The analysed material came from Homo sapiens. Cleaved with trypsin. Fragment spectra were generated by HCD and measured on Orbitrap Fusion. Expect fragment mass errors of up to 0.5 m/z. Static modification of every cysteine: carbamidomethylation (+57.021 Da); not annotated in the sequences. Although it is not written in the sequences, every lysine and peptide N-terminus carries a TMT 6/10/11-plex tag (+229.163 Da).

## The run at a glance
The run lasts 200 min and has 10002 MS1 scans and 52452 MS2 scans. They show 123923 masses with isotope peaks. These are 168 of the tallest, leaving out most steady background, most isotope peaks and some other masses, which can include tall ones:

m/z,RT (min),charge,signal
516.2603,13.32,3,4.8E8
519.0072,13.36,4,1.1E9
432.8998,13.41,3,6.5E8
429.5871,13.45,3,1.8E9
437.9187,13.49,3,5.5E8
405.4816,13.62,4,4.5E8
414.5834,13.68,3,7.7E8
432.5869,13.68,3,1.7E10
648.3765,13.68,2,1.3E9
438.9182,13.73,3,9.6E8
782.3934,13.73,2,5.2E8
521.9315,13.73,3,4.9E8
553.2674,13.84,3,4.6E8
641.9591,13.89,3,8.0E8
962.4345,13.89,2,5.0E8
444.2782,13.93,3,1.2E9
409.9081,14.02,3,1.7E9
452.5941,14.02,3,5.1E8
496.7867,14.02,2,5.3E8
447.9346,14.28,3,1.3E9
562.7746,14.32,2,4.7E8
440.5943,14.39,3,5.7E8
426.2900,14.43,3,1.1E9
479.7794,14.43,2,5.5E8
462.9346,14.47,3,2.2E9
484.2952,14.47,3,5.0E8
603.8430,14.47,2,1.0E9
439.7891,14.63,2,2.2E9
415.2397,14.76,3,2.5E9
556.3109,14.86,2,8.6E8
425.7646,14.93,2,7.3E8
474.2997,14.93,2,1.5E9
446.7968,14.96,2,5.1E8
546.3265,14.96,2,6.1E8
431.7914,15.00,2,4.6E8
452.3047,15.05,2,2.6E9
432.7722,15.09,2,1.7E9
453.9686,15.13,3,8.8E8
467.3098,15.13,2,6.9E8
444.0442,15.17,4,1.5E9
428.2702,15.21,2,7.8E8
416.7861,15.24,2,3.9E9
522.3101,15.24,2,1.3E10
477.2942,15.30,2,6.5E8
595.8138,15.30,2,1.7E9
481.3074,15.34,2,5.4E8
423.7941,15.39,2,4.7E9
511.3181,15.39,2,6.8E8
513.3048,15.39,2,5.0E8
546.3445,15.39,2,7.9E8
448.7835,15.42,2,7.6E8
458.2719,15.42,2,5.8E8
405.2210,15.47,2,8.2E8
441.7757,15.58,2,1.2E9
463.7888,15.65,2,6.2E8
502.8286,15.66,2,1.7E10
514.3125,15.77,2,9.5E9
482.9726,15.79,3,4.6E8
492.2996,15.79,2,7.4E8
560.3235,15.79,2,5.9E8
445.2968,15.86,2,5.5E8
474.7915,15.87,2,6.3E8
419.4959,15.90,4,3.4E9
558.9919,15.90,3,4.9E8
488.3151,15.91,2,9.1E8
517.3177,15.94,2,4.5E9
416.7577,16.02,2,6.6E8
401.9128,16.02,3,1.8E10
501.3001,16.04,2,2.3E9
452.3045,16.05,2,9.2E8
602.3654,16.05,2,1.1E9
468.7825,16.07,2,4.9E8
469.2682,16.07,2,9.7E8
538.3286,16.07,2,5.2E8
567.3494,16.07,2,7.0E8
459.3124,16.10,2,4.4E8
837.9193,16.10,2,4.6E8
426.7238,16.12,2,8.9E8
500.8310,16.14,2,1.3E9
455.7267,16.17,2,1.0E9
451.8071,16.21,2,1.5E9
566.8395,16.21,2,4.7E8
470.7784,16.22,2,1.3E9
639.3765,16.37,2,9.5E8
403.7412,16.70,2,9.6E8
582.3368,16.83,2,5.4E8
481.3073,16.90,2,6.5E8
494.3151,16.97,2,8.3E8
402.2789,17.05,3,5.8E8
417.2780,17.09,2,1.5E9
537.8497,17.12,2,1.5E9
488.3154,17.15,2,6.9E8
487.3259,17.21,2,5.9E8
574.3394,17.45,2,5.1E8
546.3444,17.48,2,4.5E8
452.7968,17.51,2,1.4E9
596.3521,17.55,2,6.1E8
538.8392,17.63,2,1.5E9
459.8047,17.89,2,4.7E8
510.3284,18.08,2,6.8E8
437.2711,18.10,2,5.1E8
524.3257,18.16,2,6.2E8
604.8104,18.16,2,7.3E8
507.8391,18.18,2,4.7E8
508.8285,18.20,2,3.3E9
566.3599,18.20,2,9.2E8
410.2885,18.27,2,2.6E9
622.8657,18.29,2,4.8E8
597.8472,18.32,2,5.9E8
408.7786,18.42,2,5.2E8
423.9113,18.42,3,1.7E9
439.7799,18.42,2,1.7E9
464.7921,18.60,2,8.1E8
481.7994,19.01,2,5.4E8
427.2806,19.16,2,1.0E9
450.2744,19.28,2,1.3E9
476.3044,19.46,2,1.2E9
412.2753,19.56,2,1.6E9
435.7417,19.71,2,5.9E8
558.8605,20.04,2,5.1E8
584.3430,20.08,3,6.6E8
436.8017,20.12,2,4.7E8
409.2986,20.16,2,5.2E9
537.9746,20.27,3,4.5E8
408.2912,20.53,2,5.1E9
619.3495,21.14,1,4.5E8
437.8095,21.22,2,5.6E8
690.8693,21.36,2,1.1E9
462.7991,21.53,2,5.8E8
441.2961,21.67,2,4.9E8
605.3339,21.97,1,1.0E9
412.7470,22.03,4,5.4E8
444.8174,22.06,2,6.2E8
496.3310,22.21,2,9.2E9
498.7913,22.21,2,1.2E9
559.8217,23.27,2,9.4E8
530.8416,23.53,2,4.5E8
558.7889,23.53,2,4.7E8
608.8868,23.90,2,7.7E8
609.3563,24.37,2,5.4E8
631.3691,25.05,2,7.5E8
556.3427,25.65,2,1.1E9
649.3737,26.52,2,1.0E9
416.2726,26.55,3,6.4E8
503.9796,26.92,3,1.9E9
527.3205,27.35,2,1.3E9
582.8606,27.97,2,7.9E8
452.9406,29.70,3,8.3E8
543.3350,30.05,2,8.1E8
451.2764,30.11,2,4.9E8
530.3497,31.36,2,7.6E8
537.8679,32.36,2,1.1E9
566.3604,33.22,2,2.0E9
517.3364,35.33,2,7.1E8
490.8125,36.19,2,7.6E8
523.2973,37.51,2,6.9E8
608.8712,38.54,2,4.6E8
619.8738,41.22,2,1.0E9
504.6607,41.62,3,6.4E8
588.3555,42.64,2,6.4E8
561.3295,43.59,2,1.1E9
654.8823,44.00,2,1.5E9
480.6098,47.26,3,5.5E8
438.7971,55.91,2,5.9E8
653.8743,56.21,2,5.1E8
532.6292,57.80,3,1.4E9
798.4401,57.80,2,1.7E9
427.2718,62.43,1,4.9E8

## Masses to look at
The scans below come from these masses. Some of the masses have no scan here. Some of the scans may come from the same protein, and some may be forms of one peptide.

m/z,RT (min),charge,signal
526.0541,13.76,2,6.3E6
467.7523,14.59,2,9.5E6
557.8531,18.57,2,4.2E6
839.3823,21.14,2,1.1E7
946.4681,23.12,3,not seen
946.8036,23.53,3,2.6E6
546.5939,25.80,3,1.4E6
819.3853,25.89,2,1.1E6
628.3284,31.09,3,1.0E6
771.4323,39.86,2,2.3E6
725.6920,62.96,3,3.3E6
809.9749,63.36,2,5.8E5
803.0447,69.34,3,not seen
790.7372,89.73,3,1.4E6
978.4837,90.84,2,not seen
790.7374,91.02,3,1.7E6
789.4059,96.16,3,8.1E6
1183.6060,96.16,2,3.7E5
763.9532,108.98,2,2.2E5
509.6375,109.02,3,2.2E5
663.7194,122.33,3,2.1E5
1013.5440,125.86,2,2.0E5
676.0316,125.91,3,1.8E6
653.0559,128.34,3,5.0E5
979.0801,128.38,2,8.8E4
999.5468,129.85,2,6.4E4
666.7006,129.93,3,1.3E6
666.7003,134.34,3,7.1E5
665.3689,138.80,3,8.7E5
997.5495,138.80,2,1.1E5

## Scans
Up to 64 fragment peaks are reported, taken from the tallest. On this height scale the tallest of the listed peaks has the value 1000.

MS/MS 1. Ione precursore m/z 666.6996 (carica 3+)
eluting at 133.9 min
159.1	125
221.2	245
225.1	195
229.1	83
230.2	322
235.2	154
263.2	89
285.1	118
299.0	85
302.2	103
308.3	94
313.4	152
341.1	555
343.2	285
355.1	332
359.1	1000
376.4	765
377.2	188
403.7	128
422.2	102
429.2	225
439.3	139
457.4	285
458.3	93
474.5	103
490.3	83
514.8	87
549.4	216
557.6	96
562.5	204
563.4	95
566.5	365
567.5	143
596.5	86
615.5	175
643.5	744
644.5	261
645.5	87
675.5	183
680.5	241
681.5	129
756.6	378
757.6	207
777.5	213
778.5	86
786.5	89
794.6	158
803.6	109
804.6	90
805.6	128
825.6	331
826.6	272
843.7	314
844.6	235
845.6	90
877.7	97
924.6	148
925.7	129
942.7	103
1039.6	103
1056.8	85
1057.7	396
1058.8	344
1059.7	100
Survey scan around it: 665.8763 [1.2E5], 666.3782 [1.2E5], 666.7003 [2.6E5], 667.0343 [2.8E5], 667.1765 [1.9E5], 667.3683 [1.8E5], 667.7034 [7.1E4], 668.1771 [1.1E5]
Suggested sequence: LNWLSVDFNNW(kyn)K 90%
What each peak is:
W immonium 159.1
y_3^2 341.1
y_1 376.4
y_1 13C 377.2
b_2 457.4
b_2 13C 458.3
y_2-17 549.4
y_2 566.5
y_2 13C 567.5
a_3 615.5
b_3 643.5
b_3 13C 644.5
y_3 680.5
y_3 13C 681.5
b_4 756.6
b_4 13C 757.6
y_4-17 777.5
y_4-17 13C 778.5
y_4 794.6
b_5-18 825.6
b_5 843.7
b_6-18 or y_5-17 924.6
b_6 942.7
y_6-17 or b_7-18 1039.6
b_7 1057.7

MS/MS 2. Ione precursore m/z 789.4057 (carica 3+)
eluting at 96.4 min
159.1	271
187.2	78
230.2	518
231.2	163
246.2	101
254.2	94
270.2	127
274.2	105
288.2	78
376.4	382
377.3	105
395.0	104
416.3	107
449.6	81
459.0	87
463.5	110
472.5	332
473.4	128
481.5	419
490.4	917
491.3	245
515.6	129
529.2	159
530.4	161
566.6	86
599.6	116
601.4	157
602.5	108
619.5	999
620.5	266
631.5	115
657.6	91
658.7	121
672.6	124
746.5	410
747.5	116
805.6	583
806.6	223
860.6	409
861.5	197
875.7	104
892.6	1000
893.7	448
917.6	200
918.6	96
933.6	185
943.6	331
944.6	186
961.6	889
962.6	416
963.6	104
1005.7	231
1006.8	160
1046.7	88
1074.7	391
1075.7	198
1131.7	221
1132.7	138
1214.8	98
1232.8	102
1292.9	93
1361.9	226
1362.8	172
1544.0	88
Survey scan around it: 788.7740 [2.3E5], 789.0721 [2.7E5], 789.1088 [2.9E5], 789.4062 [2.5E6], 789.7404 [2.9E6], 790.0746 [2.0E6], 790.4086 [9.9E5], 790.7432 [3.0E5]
Suggested sequence: WNTDNTLGTEISWENK 99%
What each peak is:
y_1 376.4
y_1 13C 377.3
b_1 416.3
y_2-18 472.5
b_6^2 481.5
y_2 490.4
y_2 13C 491.3
b_2 530.4
b_8^2 566.6
y_3-18 601.4
y_3 619.5
y_3 13C 620.5
b_3 631.5
b_10-18^2 672.6
b_4 746.5
b_4 13C 747.5
y_4 805.6
y_4 13C 806.6
b_5 860.6
b_5 13C 861.5
y_5-17 875.7
y_5 892.6
y_5 13C 893.7
a_6 933.6
b_6-18 943.6
b_6 961.6
b_6 13C 962.6
y_6 1005.7
y_6 13C 1006.8
a_7 1046.7
b_7 1074.7
b_7 13C 1075.7
b_8 1131.7
b_8 13C 1132.7
b_9-18 1214.8
b_9 1232.8
y_9 1292.9
b_10 1361.9
b_10 13C 1362.8

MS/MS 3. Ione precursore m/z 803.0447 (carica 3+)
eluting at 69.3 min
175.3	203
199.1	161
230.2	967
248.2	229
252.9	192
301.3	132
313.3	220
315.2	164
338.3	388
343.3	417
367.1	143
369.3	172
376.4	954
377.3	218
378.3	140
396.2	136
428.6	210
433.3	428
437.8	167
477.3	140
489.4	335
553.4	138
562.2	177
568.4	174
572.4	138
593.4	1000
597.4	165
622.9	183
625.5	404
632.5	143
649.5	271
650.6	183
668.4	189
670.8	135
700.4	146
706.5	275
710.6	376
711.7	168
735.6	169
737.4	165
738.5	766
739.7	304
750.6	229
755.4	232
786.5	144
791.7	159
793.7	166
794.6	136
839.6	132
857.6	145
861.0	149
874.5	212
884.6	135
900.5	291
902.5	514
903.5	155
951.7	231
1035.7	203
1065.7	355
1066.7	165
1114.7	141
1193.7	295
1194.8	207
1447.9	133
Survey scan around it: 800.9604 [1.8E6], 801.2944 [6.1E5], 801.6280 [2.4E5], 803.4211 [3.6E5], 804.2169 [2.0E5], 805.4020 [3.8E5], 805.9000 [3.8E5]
Suggested sequence: HDADSFYQFSCNICGK 99%
What each peak is:
y_1 376.4
y_1 13C 377.3
y_2 433.3
b_3 553.4
y_3 593.4
b_8^2 597.4
b_4 668.4
b_9^2 670.8
y_4 706.5
b_5-18 737.4
b_5 755.4
a_6 874.5
b_6-18 884.6
b_6 902.5
b_6 13C 903.5
b_7 1065.7
b_7 13C 1066.7
b_8 1193.7
b_8 13C 1194.8

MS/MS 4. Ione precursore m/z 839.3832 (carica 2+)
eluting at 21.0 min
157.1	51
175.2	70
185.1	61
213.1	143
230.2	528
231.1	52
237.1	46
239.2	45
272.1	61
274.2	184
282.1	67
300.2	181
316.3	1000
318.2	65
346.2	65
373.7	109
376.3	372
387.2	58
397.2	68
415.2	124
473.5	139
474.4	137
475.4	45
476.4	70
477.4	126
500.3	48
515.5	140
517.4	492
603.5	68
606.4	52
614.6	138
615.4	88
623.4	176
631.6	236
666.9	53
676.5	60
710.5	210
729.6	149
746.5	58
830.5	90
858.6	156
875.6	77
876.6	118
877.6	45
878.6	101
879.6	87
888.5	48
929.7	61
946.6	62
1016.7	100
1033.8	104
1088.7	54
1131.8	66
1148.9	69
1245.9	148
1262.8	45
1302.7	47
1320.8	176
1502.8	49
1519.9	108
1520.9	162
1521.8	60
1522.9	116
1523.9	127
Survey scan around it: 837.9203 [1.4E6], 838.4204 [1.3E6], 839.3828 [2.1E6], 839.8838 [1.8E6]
Suggested sequence: no reliable match

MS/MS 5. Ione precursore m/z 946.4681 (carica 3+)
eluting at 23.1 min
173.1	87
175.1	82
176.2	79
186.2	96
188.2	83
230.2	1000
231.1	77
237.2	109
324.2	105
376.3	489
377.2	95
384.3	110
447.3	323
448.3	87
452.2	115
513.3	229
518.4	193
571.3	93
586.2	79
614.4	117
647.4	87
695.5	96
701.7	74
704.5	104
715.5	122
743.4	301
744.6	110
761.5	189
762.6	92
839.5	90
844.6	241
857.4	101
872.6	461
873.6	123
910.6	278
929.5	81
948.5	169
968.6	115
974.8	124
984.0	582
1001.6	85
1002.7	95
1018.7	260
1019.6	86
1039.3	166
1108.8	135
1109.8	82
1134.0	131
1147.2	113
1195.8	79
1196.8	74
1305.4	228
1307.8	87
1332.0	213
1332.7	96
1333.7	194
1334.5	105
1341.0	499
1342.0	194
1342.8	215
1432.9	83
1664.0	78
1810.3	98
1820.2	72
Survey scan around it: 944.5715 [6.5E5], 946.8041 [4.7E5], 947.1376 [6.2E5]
Suggested sequence: PGETEEPRPPEQQDQEGGEAAK 99%
What each peak is:
y_4^2 324.2
y_1 376.3
y_1 13C 377.2
b_2 384.3
y_2 447.3
y_2 13C 448.3
b_3 513.3
y_3 518.4
b_4 614.4
y_4 647.4
y_11^2 695.5
y_5 704.5
a_5 715.5
b_5 743.4
b_5 13C 744.6
y_6 761.5
y_6 13C 762.6
y_14^2 857.4
b_6 872.6
b_6 13C 873.6
b_14^2 910.6
b_15^2 or y_16-18^2 974.8
y_16^2 984.0
y_8-17 1001.6
y_8 1018.7
y_8 13C 1019.6
b_16^2 or y_17-18^2 1039.3
b_8-17 1108.8
b_8-17 13C 1109.8
b_14 1820.2

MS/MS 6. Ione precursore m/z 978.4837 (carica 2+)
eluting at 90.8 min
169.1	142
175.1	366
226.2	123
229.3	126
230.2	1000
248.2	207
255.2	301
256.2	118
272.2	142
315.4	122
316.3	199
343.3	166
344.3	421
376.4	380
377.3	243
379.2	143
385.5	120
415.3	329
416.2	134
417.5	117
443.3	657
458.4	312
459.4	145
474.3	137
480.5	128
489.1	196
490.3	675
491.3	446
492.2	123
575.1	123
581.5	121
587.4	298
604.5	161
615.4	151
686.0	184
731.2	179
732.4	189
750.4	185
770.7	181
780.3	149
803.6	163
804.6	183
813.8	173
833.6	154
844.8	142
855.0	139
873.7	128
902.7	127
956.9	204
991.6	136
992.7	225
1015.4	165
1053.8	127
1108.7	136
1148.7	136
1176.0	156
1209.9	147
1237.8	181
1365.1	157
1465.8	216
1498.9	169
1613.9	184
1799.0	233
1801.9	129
Suggested sequence: LDEYTQEEIDAFPR with an M+1 precursor 99%
What each peak is:
y_1 175.1
y_2-17 255.2
y_2 272.2
a_1 315.4
b_1 343.3
y_7-18^2 415.3
b_2 458.4
y_8^2 489.1
y_4 490.3
b_3 587.4
b_4 750.4
b_5-18 833.6
b_7 1108.7
b_8 1237.8
b_10 1465.8

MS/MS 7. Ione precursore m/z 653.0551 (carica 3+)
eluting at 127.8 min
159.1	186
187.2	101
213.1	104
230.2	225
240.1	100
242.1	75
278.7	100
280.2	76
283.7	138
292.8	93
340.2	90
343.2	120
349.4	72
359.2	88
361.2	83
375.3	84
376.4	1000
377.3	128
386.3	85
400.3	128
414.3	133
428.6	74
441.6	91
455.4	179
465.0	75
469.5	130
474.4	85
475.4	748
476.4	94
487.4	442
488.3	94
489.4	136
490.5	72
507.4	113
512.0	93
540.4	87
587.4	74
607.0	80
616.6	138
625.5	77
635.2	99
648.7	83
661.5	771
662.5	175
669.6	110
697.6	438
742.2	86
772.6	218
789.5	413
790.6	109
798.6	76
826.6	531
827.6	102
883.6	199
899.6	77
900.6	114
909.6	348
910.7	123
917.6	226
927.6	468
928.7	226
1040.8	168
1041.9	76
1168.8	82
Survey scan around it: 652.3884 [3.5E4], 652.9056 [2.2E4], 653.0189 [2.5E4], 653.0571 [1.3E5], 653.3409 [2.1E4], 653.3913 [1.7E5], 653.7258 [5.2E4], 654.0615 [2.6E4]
Suggested sequence: GLSPLETLQQWVK 99%
What each peak is:
W immonium 159.1
b_5^2 349.4
y_1 376.4
y_1 13C 377.3
b_2 400.3
b_7-18^2 455.4
b_3-18 469.5
y_2 475.4
y_2 13C 476.4
b_3 487.4
b_3 13C 488.3
b_8-18^2 512.0
y_3 661.5
y_3 13C 662.5
b_5 697.6
b_11^2 742.2
y_4 789.5
y_4 13C 790.6
b_6 826.6
b_6 13C 827.6
y_5-18 899.6
b_7-18 909.6
b_7-18 13C 910.7
y_5 917.6
b_7 927.6
b_7 13C 928.7
b_8 1040.8
b_8 13C 1041.9
b_9 1168.8

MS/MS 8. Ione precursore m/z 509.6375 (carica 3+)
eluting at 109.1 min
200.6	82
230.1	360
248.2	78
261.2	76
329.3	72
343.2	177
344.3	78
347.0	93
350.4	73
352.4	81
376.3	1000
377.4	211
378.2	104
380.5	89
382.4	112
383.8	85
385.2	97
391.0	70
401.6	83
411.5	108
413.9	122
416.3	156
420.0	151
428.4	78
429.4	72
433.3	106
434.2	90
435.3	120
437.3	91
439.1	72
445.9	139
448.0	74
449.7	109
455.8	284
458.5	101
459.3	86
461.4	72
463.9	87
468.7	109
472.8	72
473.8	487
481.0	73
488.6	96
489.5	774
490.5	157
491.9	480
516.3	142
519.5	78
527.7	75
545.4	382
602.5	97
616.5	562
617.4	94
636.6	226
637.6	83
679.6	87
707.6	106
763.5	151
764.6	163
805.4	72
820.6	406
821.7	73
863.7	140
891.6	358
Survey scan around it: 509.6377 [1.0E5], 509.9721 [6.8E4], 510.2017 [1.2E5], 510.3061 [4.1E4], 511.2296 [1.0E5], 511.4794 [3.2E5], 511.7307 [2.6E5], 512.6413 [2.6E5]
Suggested sequence: SLDAFGAFLK 99%
What each peak is:
y_1 376.3
y_1 13C 377.4
b_5^2 382.4
b_7-18^2 437.3
y_2 489.5
y_2 13C 490.5
y_7^2 491.9
b_3 545.4
b_4 616.5
b_4 13C 617.4
y_3 636.6
y_3 13C 637.6
y_4 707.6
b_5 763.5
y_5 764.6
b_6 820.6
b_6 13C 821.7
b_7 891.6

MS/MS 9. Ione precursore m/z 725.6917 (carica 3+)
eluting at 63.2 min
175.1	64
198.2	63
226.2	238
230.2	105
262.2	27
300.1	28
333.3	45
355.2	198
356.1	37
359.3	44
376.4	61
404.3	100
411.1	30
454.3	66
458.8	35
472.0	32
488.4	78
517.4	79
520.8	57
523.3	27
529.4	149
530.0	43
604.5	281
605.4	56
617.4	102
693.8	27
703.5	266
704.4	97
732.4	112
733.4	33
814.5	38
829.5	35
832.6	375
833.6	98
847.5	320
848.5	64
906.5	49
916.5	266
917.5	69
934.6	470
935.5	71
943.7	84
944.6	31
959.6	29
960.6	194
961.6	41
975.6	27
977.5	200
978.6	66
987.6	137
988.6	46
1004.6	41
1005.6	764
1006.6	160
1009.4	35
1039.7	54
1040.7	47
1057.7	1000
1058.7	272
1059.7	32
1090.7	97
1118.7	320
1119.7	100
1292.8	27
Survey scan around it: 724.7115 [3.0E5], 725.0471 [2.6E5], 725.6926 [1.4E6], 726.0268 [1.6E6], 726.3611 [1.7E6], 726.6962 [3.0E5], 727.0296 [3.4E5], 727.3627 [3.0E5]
Suggested sequence: EEEDDSALPQEVSIAASR 99%
What each peak is:
y_1 175.1
y_2 262.2
y_3 333.3
b_1 359.3
y_4 404.3
y_9-18^2 472.0
b_2 488.4
y_5 517.4
y_10^2 529.4
y_6 604.5
y_6 13C 605.4
b_3 617.4
y_7 703.5
y_7 13C 704.4
b_4 732.4
b_4 13C 733.4
y_8-18 814.5
b_5-18 829.5
y_8 832.6
y_8 13C 833.6
b_5 847.5
b_5 13C 848.5
a_6 906.5
b_6-18 916.5
b_6-18 13C 917.5
b_6 934.6
b_6 13C 935.5
y_9-17 943.7
y_9-17 13C 944.6
y_9 960.6
y_9 13C 961.6
a_7 977.5
b_7-18 987.6
b_7-18 13C 988.6
b_7 1005.6
b_7 13C 1006.6
y_10-18 1039.7
y_10 1057.7
y_10 13C 1058.7
a_8 1090.7
b_8 1118.7
b_8 13C 1119.7

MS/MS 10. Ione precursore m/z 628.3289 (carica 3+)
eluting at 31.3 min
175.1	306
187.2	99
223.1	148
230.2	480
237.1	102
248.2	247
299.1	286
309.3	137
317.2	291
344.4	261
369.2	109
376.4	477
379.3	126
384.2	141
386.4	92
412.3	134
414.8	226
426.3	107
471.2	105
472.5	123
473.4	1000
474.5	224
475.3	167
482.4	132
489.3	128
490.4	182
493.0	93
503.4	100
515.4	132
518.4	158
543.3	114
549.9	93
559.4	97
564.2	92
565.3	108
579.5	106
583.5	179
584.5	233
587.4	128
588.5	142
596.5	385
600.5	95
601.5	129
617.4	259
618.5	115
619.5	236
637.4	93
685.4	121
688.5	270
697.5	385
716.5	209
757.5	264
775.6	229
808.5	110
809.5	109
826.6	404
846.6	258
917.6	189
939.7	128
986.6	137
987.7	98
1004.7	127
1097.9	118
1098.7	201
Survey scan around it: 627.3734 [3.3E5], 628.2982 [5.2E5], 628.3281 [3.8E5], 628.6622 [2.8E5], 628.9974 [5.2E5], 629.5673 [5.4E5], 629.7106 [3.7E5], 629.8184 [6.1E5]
Suggested sequence: CQVASAASYDQPK 99%
What each peak is:
y_1 376.4
b_6-18^2 414.8
y_2 473.4
y_2 13C 474.5
a_2 490.4
b_2 518.4
y_3-18 583.5
b_9^2 or y_3-17 584.5
y_3 601.5
b_3 617.4
b_3 13C 618.5
b_4 688.5
y_4 716.5
b_5 775.6
b_6 846.6
b_7 917.6
b_8 1004.7

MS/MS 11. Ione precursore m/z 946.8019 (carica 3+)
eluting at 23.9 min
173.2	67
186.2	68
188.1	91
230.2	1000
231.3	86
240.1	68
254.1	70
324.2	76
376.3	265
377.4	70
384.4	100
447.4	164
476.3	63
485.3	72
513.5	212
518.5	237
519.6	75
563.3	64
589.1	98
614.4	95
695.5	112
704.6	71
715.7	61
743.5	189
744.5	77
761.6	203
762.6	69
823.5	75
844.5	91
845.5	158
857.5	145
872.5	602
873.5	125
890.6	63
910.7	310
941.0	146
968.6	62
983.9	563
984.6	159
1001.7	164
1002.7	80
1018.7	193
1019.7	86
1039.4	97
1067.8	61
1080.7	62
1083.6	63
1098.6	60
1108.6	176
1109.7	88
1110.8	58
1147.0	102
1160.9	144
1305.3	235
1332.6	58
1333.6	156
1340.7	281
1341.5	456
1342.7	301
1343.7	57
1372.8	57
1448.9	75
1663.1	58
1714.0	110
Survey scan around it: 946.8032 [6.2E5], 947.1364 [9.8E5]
Suggested sequence: PGETEEPRPPEQ(deam)QDQEGGEAAK 35%; alternatively PGETEEPRPPEQQ(deam)DQEGGEAAK 35%; alternatively PGETEEPRPPEQQDQEGGEAAK with an M+1 precursor 15%; alternatively PGETEEPRPPEQQDQ(deam)EGGEAAK 10%
What each peak is, taking the likeliest candidate:
y_1 376.3
y_1 13C 377.4
b_2 384.4
y_2 447.4
b_3 513.5
y_3 518.5
y_3 13C 519.6
b_8^2 563.3
b_4 614.4
y_5 704.6
b_5 743.5
y_6 761.6
y_6 13C 762.6
b_13-18^2 or a_6 844.5
y_14^2 857.5
b_6 872.5
y_7 890.6
b_14^2 910.7
prec-18^3 941.0
y_16^2 983.9
y_8-17 1001.7
y_8-17 13C 1002.7
y_8 1018.7
y_8 13C 1019.7
b_8-17 1108.6
b_8-17 13C 1109.7
b_19^2 1160.9
y_11-18 1372.8
b_11 1448.9
y_14 1714.0

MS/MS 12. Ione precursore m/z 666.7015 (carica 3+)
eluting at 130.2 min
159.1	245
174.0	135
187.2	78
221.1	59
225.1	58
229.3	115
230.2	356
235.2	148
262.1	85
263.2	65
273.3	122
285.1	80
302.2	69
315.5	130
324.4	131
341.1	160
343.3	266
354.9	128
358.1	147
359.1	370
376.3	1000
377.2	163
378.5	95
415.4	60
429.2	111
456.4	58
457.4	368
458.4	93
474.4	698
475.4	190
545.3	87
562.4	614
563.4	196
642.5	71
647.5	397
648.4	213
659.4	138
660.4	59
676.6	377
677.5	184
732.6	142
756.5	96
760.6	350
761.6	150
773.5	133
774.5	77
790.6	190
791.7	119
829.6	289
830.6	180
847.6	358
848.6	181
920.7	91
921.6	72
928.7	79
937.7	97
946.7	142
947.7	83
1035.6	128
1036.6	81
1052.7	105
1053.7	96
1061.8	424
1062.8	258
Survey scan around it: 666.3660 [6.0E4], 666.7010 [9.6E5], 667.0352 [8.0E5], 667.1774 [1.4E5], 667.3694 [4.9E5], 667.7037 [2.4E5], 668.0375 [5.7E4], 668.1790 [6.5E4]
Suggested sequence: LNW(kyn)LSVDFNNWK 90%
What each peak is:
W immonium 159.1
b_1 343.3
y_1 376.3
y_1 13C 377.2
b_2 457.4
b_2 13C 458.4
y_2 562.4
y_2 13C 563.4
b_3 647.5
b_3 13C 648.4
y_3-17 659.4
y_3-17 13C 660.4
y_3 or y_9^2 676.6
a_4 732.6
b_4 760.6
b_4 13C 761.6
y_4-17 773.5
y_4-17 13C 774.5
y_4 790.6
y_4 13C 791.7
b_5-18 829.6
b_5 847.6
b_5 13C 848.6
b_6-18 928.7
y_5 937.7
b_6 946.7
b_6 13C 947.7
y_6-17 1035.6
y_6-17 13C 1036.6
y_6 1052.7
b_7 1061.8
b_7 13C 1062.8

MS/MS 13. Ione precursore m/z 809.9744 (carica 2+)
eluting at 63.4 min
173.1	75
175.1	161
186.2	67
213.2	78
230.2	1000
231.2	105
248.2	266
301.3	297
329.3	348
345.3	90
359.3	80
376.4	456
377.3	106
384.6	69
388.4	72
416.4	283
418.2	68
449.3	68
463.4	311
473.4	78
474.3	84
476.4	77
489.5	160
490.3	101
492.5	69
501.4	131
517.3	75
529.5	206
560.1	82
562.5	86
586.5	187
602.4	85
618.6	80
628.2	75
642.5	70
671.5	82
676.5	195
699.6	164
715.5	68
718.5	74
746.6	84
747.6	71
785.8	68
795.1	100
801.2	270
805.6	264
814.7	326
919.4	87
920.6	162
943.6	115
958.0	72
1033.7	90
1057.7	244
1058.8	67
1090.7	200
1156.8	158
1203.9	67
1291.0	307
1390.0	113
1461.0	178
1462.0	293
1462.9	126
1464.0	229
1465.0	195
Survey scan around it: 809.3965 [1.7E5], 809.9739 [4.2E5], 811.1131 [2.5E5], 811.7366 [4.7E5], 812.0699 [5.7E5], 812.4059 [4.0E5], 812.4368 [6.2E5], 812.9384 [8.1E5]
Suggested sequence: VSLGLDENVSK 99%
What each peak is:
a_1 301.3
b_1 329.3
y_1-17 359.3
y_1 376.4
y_1 13C 377.3
a_2 388.4
b_2 416.4
y_2 463.4
a_3 501.4
y_7^2 517.3
b_3 529.5
y_3 562.5
b_4 586.5
y_9^2 602.4
a_5 671.5
y_4 676.5
b_5 699.6
prec-18^2 801.2
y_5 805.6
b_6 814.7
y_6 920.6
b_7 943.6
y_7 1033.7
b_8 1057.7
b_8 13C 1058.8
y_8 1090.7
b_9 1156.8
y_9 1203.9
y_10 1291.0

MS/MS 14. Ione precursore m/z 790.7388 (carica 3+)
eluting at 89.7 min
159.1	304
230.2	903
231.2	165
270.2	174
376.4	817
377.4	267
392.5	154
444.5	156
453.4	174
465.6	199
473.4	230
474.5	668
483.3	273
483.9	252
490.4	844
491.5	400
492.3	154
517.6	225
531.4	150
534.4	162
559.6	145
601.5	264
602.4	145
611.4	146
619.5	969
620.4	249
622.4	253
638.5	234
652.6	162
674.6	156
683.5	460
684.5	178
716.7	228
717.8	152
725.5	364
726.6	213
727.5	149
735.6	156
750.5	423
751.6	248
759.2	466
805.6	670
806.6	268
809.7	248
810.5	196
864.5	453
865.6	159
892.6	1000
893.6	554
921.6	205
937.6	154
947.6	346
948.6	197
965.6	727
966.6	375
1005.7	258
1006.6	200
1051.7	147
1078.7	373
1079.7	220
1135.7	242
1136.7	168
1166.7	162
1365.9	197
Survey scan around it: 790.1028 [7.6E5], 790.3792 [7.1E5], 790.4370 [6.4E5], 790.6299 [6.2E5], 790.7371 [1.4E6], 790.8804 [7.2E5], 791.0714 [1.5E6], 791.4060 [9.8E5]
Against scan 2, this peptide measures about 4.00 Da heavier. Recurring here: scan 2's y_1, y_2, y_3, y_4, y_5 and y_6. Shifted by that mass: scan 2's b_2 to 534.4, b_4 to 750.5, b_5 to 864.5, b_6 to 965.6, b_7 to 1078.7.
Suggested sequence: W(kyn)NTDNTLGTEISWENK 85%
What each peak is:
W immonium 159.1
y_1 376.4
y_1 13C 377.4
y_2-17 473.4
y_2 490.4
b_2 534.4
b_8-18^2 559.6
y_3-18 601.5
y_3 619.5
y_3 13C 620.4
b_10-18^2 674.6
b_10^2 683.5
b_4 750.5
b_4 13C 751.6
y_4 805.6
y_4 13C 806.6
b_5 864.5
b_5 13C 865.6
y_5 892.6
y_5 13C 893.6
a_6 937.6
b_6-18 947.6
b_6-18 13C 948.6
b_6 965.6
b_6 13C 966.6
y_6 1005.7
y_6 13C 1006.6
b_7 1078.7
b_7 13C 1079.7
b_8 1135.7
b_8 13C 1136.7
b_10 1365.9

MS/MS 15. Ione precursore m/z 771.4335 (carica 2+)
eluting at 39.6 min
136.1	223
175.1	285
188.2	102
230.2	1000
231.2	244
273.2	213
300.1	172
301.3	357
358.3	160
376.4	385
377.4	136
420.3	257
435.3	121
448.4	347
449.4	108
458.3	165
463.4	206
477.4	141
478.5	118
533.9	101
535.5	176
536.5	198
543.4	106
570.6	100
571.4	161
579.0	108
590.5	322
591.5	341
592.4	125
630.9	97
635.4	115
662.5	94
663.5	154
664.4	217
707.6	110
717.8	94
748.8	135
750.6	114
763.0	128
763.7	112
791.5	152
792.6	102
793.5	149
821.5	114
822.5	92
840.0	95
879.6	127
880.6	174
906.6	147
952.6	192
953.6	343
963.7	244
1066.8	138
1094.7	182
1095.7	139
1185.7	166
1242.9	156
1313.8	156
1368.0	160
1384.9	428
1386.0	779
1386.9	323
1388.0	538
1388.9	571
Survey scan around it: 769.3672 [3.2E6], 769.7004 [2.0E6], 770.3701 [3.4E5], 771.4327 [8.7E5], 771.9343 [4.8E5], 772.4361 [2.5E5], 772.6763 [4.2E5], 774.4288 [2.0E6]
Suggested sequence: AFSQSSDLTK 99%
What each peak is:
b_1 301.3
y_1-18 358.3
y_1 376.4
y_1 13C 377.4
a_2 420.3
b_2 448.4
b_2 13C 449.4
y_2 477.4
b_3 535.5
y_3 590.5
a_4 635.4
b_4 663.5
b_5 750.6
y_5 792.6
y_6 879.6
b_7 952.6
y_8 1094.7
y_8 13C 1095.7

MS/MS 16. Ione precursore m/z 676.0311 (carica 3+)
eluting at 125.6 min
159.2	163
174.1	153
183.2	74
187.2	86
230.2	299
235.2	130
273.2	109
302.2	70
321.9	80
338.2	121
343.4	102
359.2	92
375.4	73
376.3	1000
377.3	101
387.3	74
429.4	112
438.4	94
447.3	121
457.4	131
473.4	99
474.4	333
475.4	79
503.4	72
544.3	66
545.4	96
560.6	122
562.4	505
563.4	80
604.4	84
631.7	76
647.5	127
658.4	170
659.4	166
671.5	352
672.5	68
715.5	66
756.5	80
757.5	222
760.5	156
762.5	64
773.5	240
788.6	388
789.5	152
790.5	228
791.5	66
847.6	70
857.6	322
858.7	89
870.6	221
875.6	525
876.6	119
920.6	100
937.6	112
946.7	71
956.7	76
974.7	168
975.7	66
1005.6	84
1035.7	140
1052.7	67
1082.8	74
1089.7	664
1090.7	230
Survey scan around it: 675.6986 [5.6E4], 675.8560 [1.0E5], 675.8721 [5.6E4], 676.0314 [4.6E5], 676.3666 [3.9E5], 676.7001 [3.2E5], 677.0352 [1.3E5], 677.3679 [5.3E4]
Compared with scan 12, the neutral mass is about 27.99 Da heavier. Shared peaks include scan 12's b_1, b_2, y_1, y_2, y_4, y_5 and y_6. Shifted by that mass: scan 12's b_4 to 788.6, b_5 to 875.6, b_6 to 974.7, b_7 to 1089.7.
Suggested sequence: LNW(diox)LSVDFNNWK 90%
What each peak is:
W immonium 159.2
b_1 343.4
y_1 376.3
y_1 13C 377.3
a_2 429.4
b_2 457.4
b_7^2 or y_2-17 545.4
y_2 562.4
y_2 13C 563.4
a_3 647.5
b_3-17 or y_3-18 658.4
y_4-17 773.5
b_4 788.6
b_4 13C 789.5
y_4 790.5
y_4 13C 791.5
a_5 847.6
b_5-18 857.6
b_5-18 13C 858.7
b_5 875.6
b_5 13C 876.6
y_5-17 920.6
y_5 937.6
b_6-18 956.7
b_6 974.7
b_6 13C 975.7
y_6-17 1035.7
y_6 1052.7
b_7 1089.7
b_7 13C 1090.7

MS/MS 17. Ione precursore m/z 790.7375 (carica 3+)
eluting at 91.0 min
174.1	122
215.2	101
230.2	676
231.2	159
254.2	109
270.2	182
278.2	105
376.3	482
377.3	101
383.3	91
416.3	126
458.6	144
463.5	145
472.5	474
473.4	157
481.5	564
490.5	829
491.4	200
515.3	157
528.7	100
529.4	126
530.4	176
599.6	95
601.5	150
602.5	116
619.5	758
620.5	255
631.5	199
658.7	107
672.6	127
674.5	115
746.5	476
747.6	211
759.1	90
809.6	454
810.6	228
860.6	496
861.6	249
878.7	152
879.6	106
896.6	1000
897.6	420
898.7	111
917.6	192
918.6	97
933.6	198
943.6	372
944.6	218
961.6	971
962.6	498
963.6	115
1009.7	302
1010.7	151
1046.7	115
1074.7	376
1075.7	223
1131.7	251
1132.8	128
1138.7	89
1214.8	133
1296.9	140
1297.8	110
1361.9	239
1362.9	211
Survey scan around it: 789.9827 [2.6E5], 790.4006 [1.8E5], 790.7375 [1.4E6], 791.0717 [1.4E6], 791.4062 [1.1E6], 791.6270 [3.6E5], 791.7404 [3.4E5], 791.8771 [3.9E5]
The same precursor as scan 14. A modification may sit on another residue here, which would move the fragments between the two sites. Shared peaks include scan 14's y_1, y_2 and y_3.
Suggested sequence: WNTDNTLGTEISW(kyn)ENK 90%
What each peak is:
y_1 376.3
y_1 13C 377.3
b_1 416.3
y_2-18 472.5
b_6^2 481.5
y_2 490.5
y_2 13C 491.4
b_2 530.4
y_3-18 601.5
y_3 619.5
b_3 631.5
b_10-18^2 672.6
b_4 746.5
b_4 13C 747.6
y_4 809.6
y_4 13C 810.6
b_5 860.6
b_5 13C 861.6
y_5-18 878.7
y_5 896.6
y_5 13C 897.6
a_6 933.6
b_6-18 943.6
b_6 961.6
b_6 13C 962.6
y_6 1009.7
y_6 13C 1010.7
b_7 1074.7
b_7 13C 1075.7
b_8 1131.7
b_8 13C 1132.8
y_7 1138.7
y_9 1296.9
y_9 13C 1297.8
b_10 1361.9
b_10 13C 1362.9

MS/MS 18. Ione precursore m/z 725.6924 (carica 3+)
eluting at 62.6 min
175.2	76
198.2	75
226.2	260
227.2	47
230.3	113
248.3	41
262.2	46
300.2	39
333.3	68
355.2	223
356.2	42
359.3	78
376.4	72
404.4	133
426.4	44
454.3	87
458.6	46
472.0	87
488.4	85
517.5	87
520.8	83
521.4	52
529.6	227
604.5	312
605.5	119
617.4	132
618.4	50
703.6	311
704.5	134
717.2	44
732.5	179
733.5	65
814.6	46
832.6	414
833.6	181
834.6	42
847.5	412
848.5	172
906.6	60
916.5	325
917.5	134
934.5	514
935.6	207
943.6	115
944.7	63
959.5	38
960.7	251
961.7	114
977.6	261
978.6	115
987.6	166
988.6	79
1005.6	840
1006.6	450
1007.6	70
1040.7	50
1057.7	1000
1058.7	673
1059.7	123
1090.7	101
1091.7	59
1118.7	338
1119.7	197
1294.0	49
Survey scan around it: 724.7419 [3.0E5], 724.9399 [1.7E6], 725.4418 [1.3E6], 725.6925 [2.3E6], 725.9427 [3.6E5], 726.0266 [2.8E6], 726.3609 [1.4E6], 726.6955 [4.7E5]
The same precursor as scan 9. The peaks in common include scan 9's y_4, y_5, y_6, y_7, y_8, y_9, y_10 and y_10^2.
Suggested sequence: EEEDDSALPQEVSIAASR 99%
What each peak is:
y_1 175.2
y_2 262.2
y_3 333.3
b_1 359.3
y_4 404.4
y_9-18^2 472.0
b_2 488.4
y_5 517.5
y_10^2 529.6
y_6 604.5
y_6 13C 605.5
b_3 617.4
b_3 13C 618.4
y_7 703.6
b_4 732.5
b_4 13C 733.5
y_8-18 814.6
y_8 832.6
y_8 13C 833.6
b_5 847.5
b_5 13C 848.5
a_6 906.6
b_6-18 916.5
b_6-18 13C 917.5
b_6 934.5
b_6 13C 935.6
y_9-17 943.6
y_9-17 13C 944.7
y_9 960.7
y_9 13C 961.7
a_7 977.6
b_7-18 987.6
b_7-18 13C 988.6
b_7 1005.6
b_7 13C 1006.6
y_10-17 1040.7
y_10 1057.7
y_10 13C 1058.7
a_8 1090.7
b_8 1118.7
b_8 13C 1119.7

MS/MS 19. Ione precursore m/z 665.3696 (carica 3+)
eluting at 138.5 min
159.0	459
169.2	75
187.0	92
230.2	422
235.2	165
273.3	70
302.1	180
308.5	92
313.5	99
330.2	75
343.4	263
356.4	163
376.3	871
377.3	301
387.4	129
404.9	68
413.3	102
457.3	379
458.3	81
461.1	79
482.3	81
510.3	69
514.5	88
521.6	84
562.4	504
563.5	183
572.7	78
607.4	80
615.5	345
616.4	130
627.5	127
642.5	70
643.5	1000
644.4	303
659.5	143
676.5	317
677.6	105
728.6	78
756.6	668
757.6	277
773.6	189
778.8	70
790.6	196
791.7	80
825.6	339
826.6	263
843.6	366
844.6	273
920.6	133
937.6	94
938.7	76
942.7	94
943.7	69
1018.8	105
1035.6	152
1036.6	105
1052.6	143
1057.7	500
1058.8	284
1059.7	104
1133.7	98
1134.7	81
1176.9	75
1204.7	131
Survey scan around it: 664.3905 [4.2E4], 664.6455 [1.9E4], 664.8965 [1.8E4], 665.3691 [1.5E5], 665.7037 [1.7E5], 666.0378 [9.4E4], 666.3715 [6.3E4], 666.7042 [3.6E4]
Relative to scan 1, the neutral mass is about 3.99 Da lighter. Recurring here: that scan's b_2, b_3, b_4, b_5, b_6, b_7 and y_1. Moved by the same mass: scan 1's y_2 to 562.4, y_3 to 676.5, y_4 to 790.6.
Suggested sequence: LNWLSVDFNNWK 99%
What each peak is:
W immonium 159.0
b_1 343.4
y_1 376.3
y_1 13C 377.3
b_2 457.3
b_2 13C 458.3
y_2 562.4
y_2 13C 563.5
a_3 615.5
b_3 643.5
b_3 13C 644.4
y_3 676.5
y_3 13C 677.6
a_4 728.6
b_4 756.6
b_4 13C 757.6
y_4-17 773.6
y_4 790.6
y_4 13C 791.7
b_5-18 825.6
b_5 843.6
y_5-17 920.6
y_5 937.6
b_6 942.7
b_6 13C 943.7
y_6-17 1035.6
y_6-17 13C 1036.6
y_6 1052.6
b_7 1057.7
b_7 13C 1058.8
y_7-18 1133.7
y_7-18 13C 1134.7
b_8 1204.7

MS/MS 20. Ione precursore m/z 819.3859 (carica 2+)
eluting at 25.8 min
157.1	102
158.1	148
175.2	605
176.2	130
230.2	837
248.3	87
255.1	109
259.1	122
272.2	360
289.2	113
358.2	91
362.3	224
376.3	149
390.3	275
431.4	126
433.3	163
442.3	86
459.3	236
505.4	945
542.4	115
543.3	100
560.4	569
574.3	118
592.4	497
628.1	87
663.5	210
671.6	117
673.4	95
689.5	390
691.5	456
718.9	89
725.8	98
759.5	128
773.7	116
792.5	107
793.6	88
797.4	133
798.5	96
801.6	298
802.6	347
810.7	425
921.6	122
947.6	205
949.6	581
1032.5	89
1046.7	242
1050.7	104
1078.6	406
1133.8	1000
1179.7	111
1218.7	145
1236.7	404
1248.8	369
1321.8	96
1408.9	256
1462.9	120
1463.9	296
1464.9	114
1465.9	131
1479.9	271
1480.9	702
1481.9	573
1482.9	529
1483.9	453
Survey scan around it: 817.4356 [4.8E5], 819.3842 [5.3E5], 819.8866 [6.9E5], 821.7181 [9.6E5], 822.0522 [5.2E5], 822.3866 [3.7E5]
Suggested sequence: CDSVEEETGINR 99%
What each peak is:
y_1 175.2
y_2 289.2
a_1 362.3
b_1 390.3
y_4-17 442.3
y_4 459.3
b_2 505.4
y_5-18 542.4
y_5 560.4
b_3-18 574.3
b_3 592.4
a_4 663.5
b_4-18 673.4
y_6 689.5
b_4 691.5
a_5 792.5
b_5-18 802.6
prec-18^2 810.7
y_8 947.6
b_6 949.6
y_9 1046.7
b_7 1078.6
y_10 1133.8
b_8 1179.7
b_9-18 1218.7
b_9 1236.7
y_11 1248.8
a_10 1321.8
b_11 1463.9
b_11 13C 1464.9

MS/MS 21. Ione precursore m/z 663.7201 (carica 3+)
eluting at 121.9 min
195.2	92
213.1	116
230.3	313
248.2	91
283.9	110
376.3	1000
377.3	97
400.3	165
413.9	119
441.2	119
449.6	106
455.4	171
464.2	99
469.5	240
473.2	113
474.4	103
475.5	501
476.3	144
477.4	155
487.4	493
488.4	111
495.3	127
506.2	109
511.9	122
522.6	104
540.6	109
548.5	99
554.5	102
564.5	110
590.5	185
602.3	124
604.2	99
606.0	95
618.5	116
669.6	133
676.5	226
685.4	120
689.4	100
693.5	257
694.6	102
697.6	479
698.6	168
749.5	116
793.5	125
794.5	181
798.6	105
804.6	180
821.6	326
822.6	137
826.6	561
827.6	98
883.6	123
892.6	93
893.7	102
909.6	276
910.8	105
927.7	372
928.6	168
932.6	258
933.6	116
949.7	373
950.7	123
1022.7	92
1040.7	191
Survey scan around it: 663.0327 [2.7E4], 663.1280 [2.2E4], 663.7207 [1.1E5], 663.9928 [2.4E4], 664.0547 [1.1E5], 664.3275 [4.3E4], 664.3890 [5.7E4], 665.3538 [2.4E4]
Relative to scan 7, the neutral mass is about 31.99 Da heavier. Recurring here: that scan's b_2, b_3, b_5, b_6, b_7, b_8, y_1 and y_2. Moved by the same mass: scan 7's y_3 to 693.5, y_4 to 821.6, y_5 to 949.7.
Suggested sequence: GLSPLETLQQW(diox)VK 90%
What each peak is:
y_1 376.3
y_1 13C 377.3
b_2 400.3
b_6^2 413.9
b_7-18^2 455.4
y_2 475.5
y_2 13C 476.3
b_3 487.4
b_3 13C 488.4
a_5 669.6
y_3-17 676.5
y_3 693.5
y_3 13C 694.6
b_5 697.6
b_5 13C 698.6
y_4 821.6
y_4 13C 822.6
b_6 826.6
b_6 13C 827.6
b_7-18 909.6
b_7-18 13C 910.8
b_7 927.7
b_7 13C 928.6
y_5-17 932.6
y_5-17 13C 933.6
y_5 949.7
y_5 13C 950.7
b_8-18 1022.7
b_8 1040.7

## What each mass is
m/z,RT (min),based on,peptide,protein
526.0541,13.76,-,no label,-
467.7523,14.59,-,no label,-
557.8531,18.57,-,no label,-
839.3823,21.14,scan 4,no label,-
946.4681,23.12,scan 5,PGETEEPRPPEQQDQEGGEAAK,ZFP91
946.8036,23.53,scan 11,PGETEEPRPPEQ(deam)QDQEGGEAAK (modification uncertain),ZFP91
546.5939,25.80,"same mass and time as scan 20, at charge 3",CDSVEEETGINR,HMGCR
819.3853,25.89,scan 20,CDSVEEETGINR,HMGCR
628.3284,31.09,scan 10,CQVASAASYDQPK,ANAPC5
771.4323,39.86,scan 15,AFSQSSDLTK,ZKSCAN1
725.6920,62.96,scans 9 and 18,EEEDDSALPQEVSIAASR,ZFP91
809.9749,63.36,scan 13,VSLGLDENVSK,HMGCR
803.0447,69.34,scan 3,HDADSFYQFSCNICGK,ZFP91
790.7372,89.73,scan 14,W(kyn)NTDNTLGTEISWENK,VDAC3
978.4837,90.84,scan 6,LDEYTQEEIDAFPR with an M+1 precursor,MRPL13
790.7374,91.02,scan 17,WNTDNTLGTEISW(kyn)ENK,VDAC3
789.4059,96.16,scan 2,WNTDNTLGTEISWENK,VDAC3
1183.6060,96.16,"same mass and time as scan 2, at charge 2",WNTDNTLGTEISWENK,VDAC3
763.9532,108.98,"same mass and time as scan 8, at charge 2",SLDAFGAFLK,ZKSCAN1
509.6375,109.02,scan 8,SLDAFGAFLK,ZKSCAN1
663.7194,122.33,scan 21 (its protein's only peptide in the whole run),GLSPLETLQQW(diox)VK,TONSL (rests on one peptide)
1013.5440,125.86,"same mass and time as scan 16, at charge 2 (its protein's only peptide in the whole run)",LNW(diox)LSVDFNNWK,PTGES3 (rests on one peptide)
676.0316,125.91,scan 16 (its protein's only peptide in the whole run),LNW(diox)LSVDFNNWK,PTGES3 (rests on one peptide)
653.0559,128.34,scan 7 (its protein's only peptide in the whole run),GLSPLETLQQWVK,TONSL (rests on one peptide)
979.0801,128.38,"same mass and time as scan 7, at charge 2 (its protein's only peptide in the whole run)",GLSPLETLQQWVK,TONSL (rests on one peptide)
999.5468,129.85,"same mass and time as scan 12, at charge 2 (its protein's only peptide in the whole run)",LNW(kyn)LSVDFNNWK,PTGES3 (rests on one peptide)
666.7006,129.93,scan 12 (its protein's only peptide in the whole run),LNW(kyn)LSVDFNNWK,PTGES3 (rests on one peptide)
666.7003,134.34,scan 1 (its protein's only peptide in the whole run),LNWLSVDFNNW(kyn)K,PTGES3 (rests on one peptide)
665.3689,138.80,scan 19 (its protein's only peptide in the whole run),LNWLSVDFNNWK,PTGES3 (rests on one peptide)
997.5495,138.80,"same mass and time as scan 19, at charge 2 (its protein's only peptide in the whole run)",LNWLSVDFNNWK,PTGES3 (rests on one peptide)

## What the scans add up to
- Scans 3, 5, 9, 11 and 18: 3 peptides of E3 ubiquitin-protein ligase ZFP91 (ZFP91, Q96JP5). These scans cover residues 2-23, 130-147 and 422-437 of its 570 residues.
- Scans 8 and 15: 2 peptides of Zinc finger protein with KRAB and SCAN domains 1 (ZKSCAN1, P17029). These scans cover residues 469-478 and 551-560 of its 563 residues.
- Scans 13 and 20: 2 peptides of 3-hydroxy-3-methylglutaryl-coenzyme A reductase (HMGCR, P04035). These scans cover residues 289-299 and 382-393 of its 888 residues.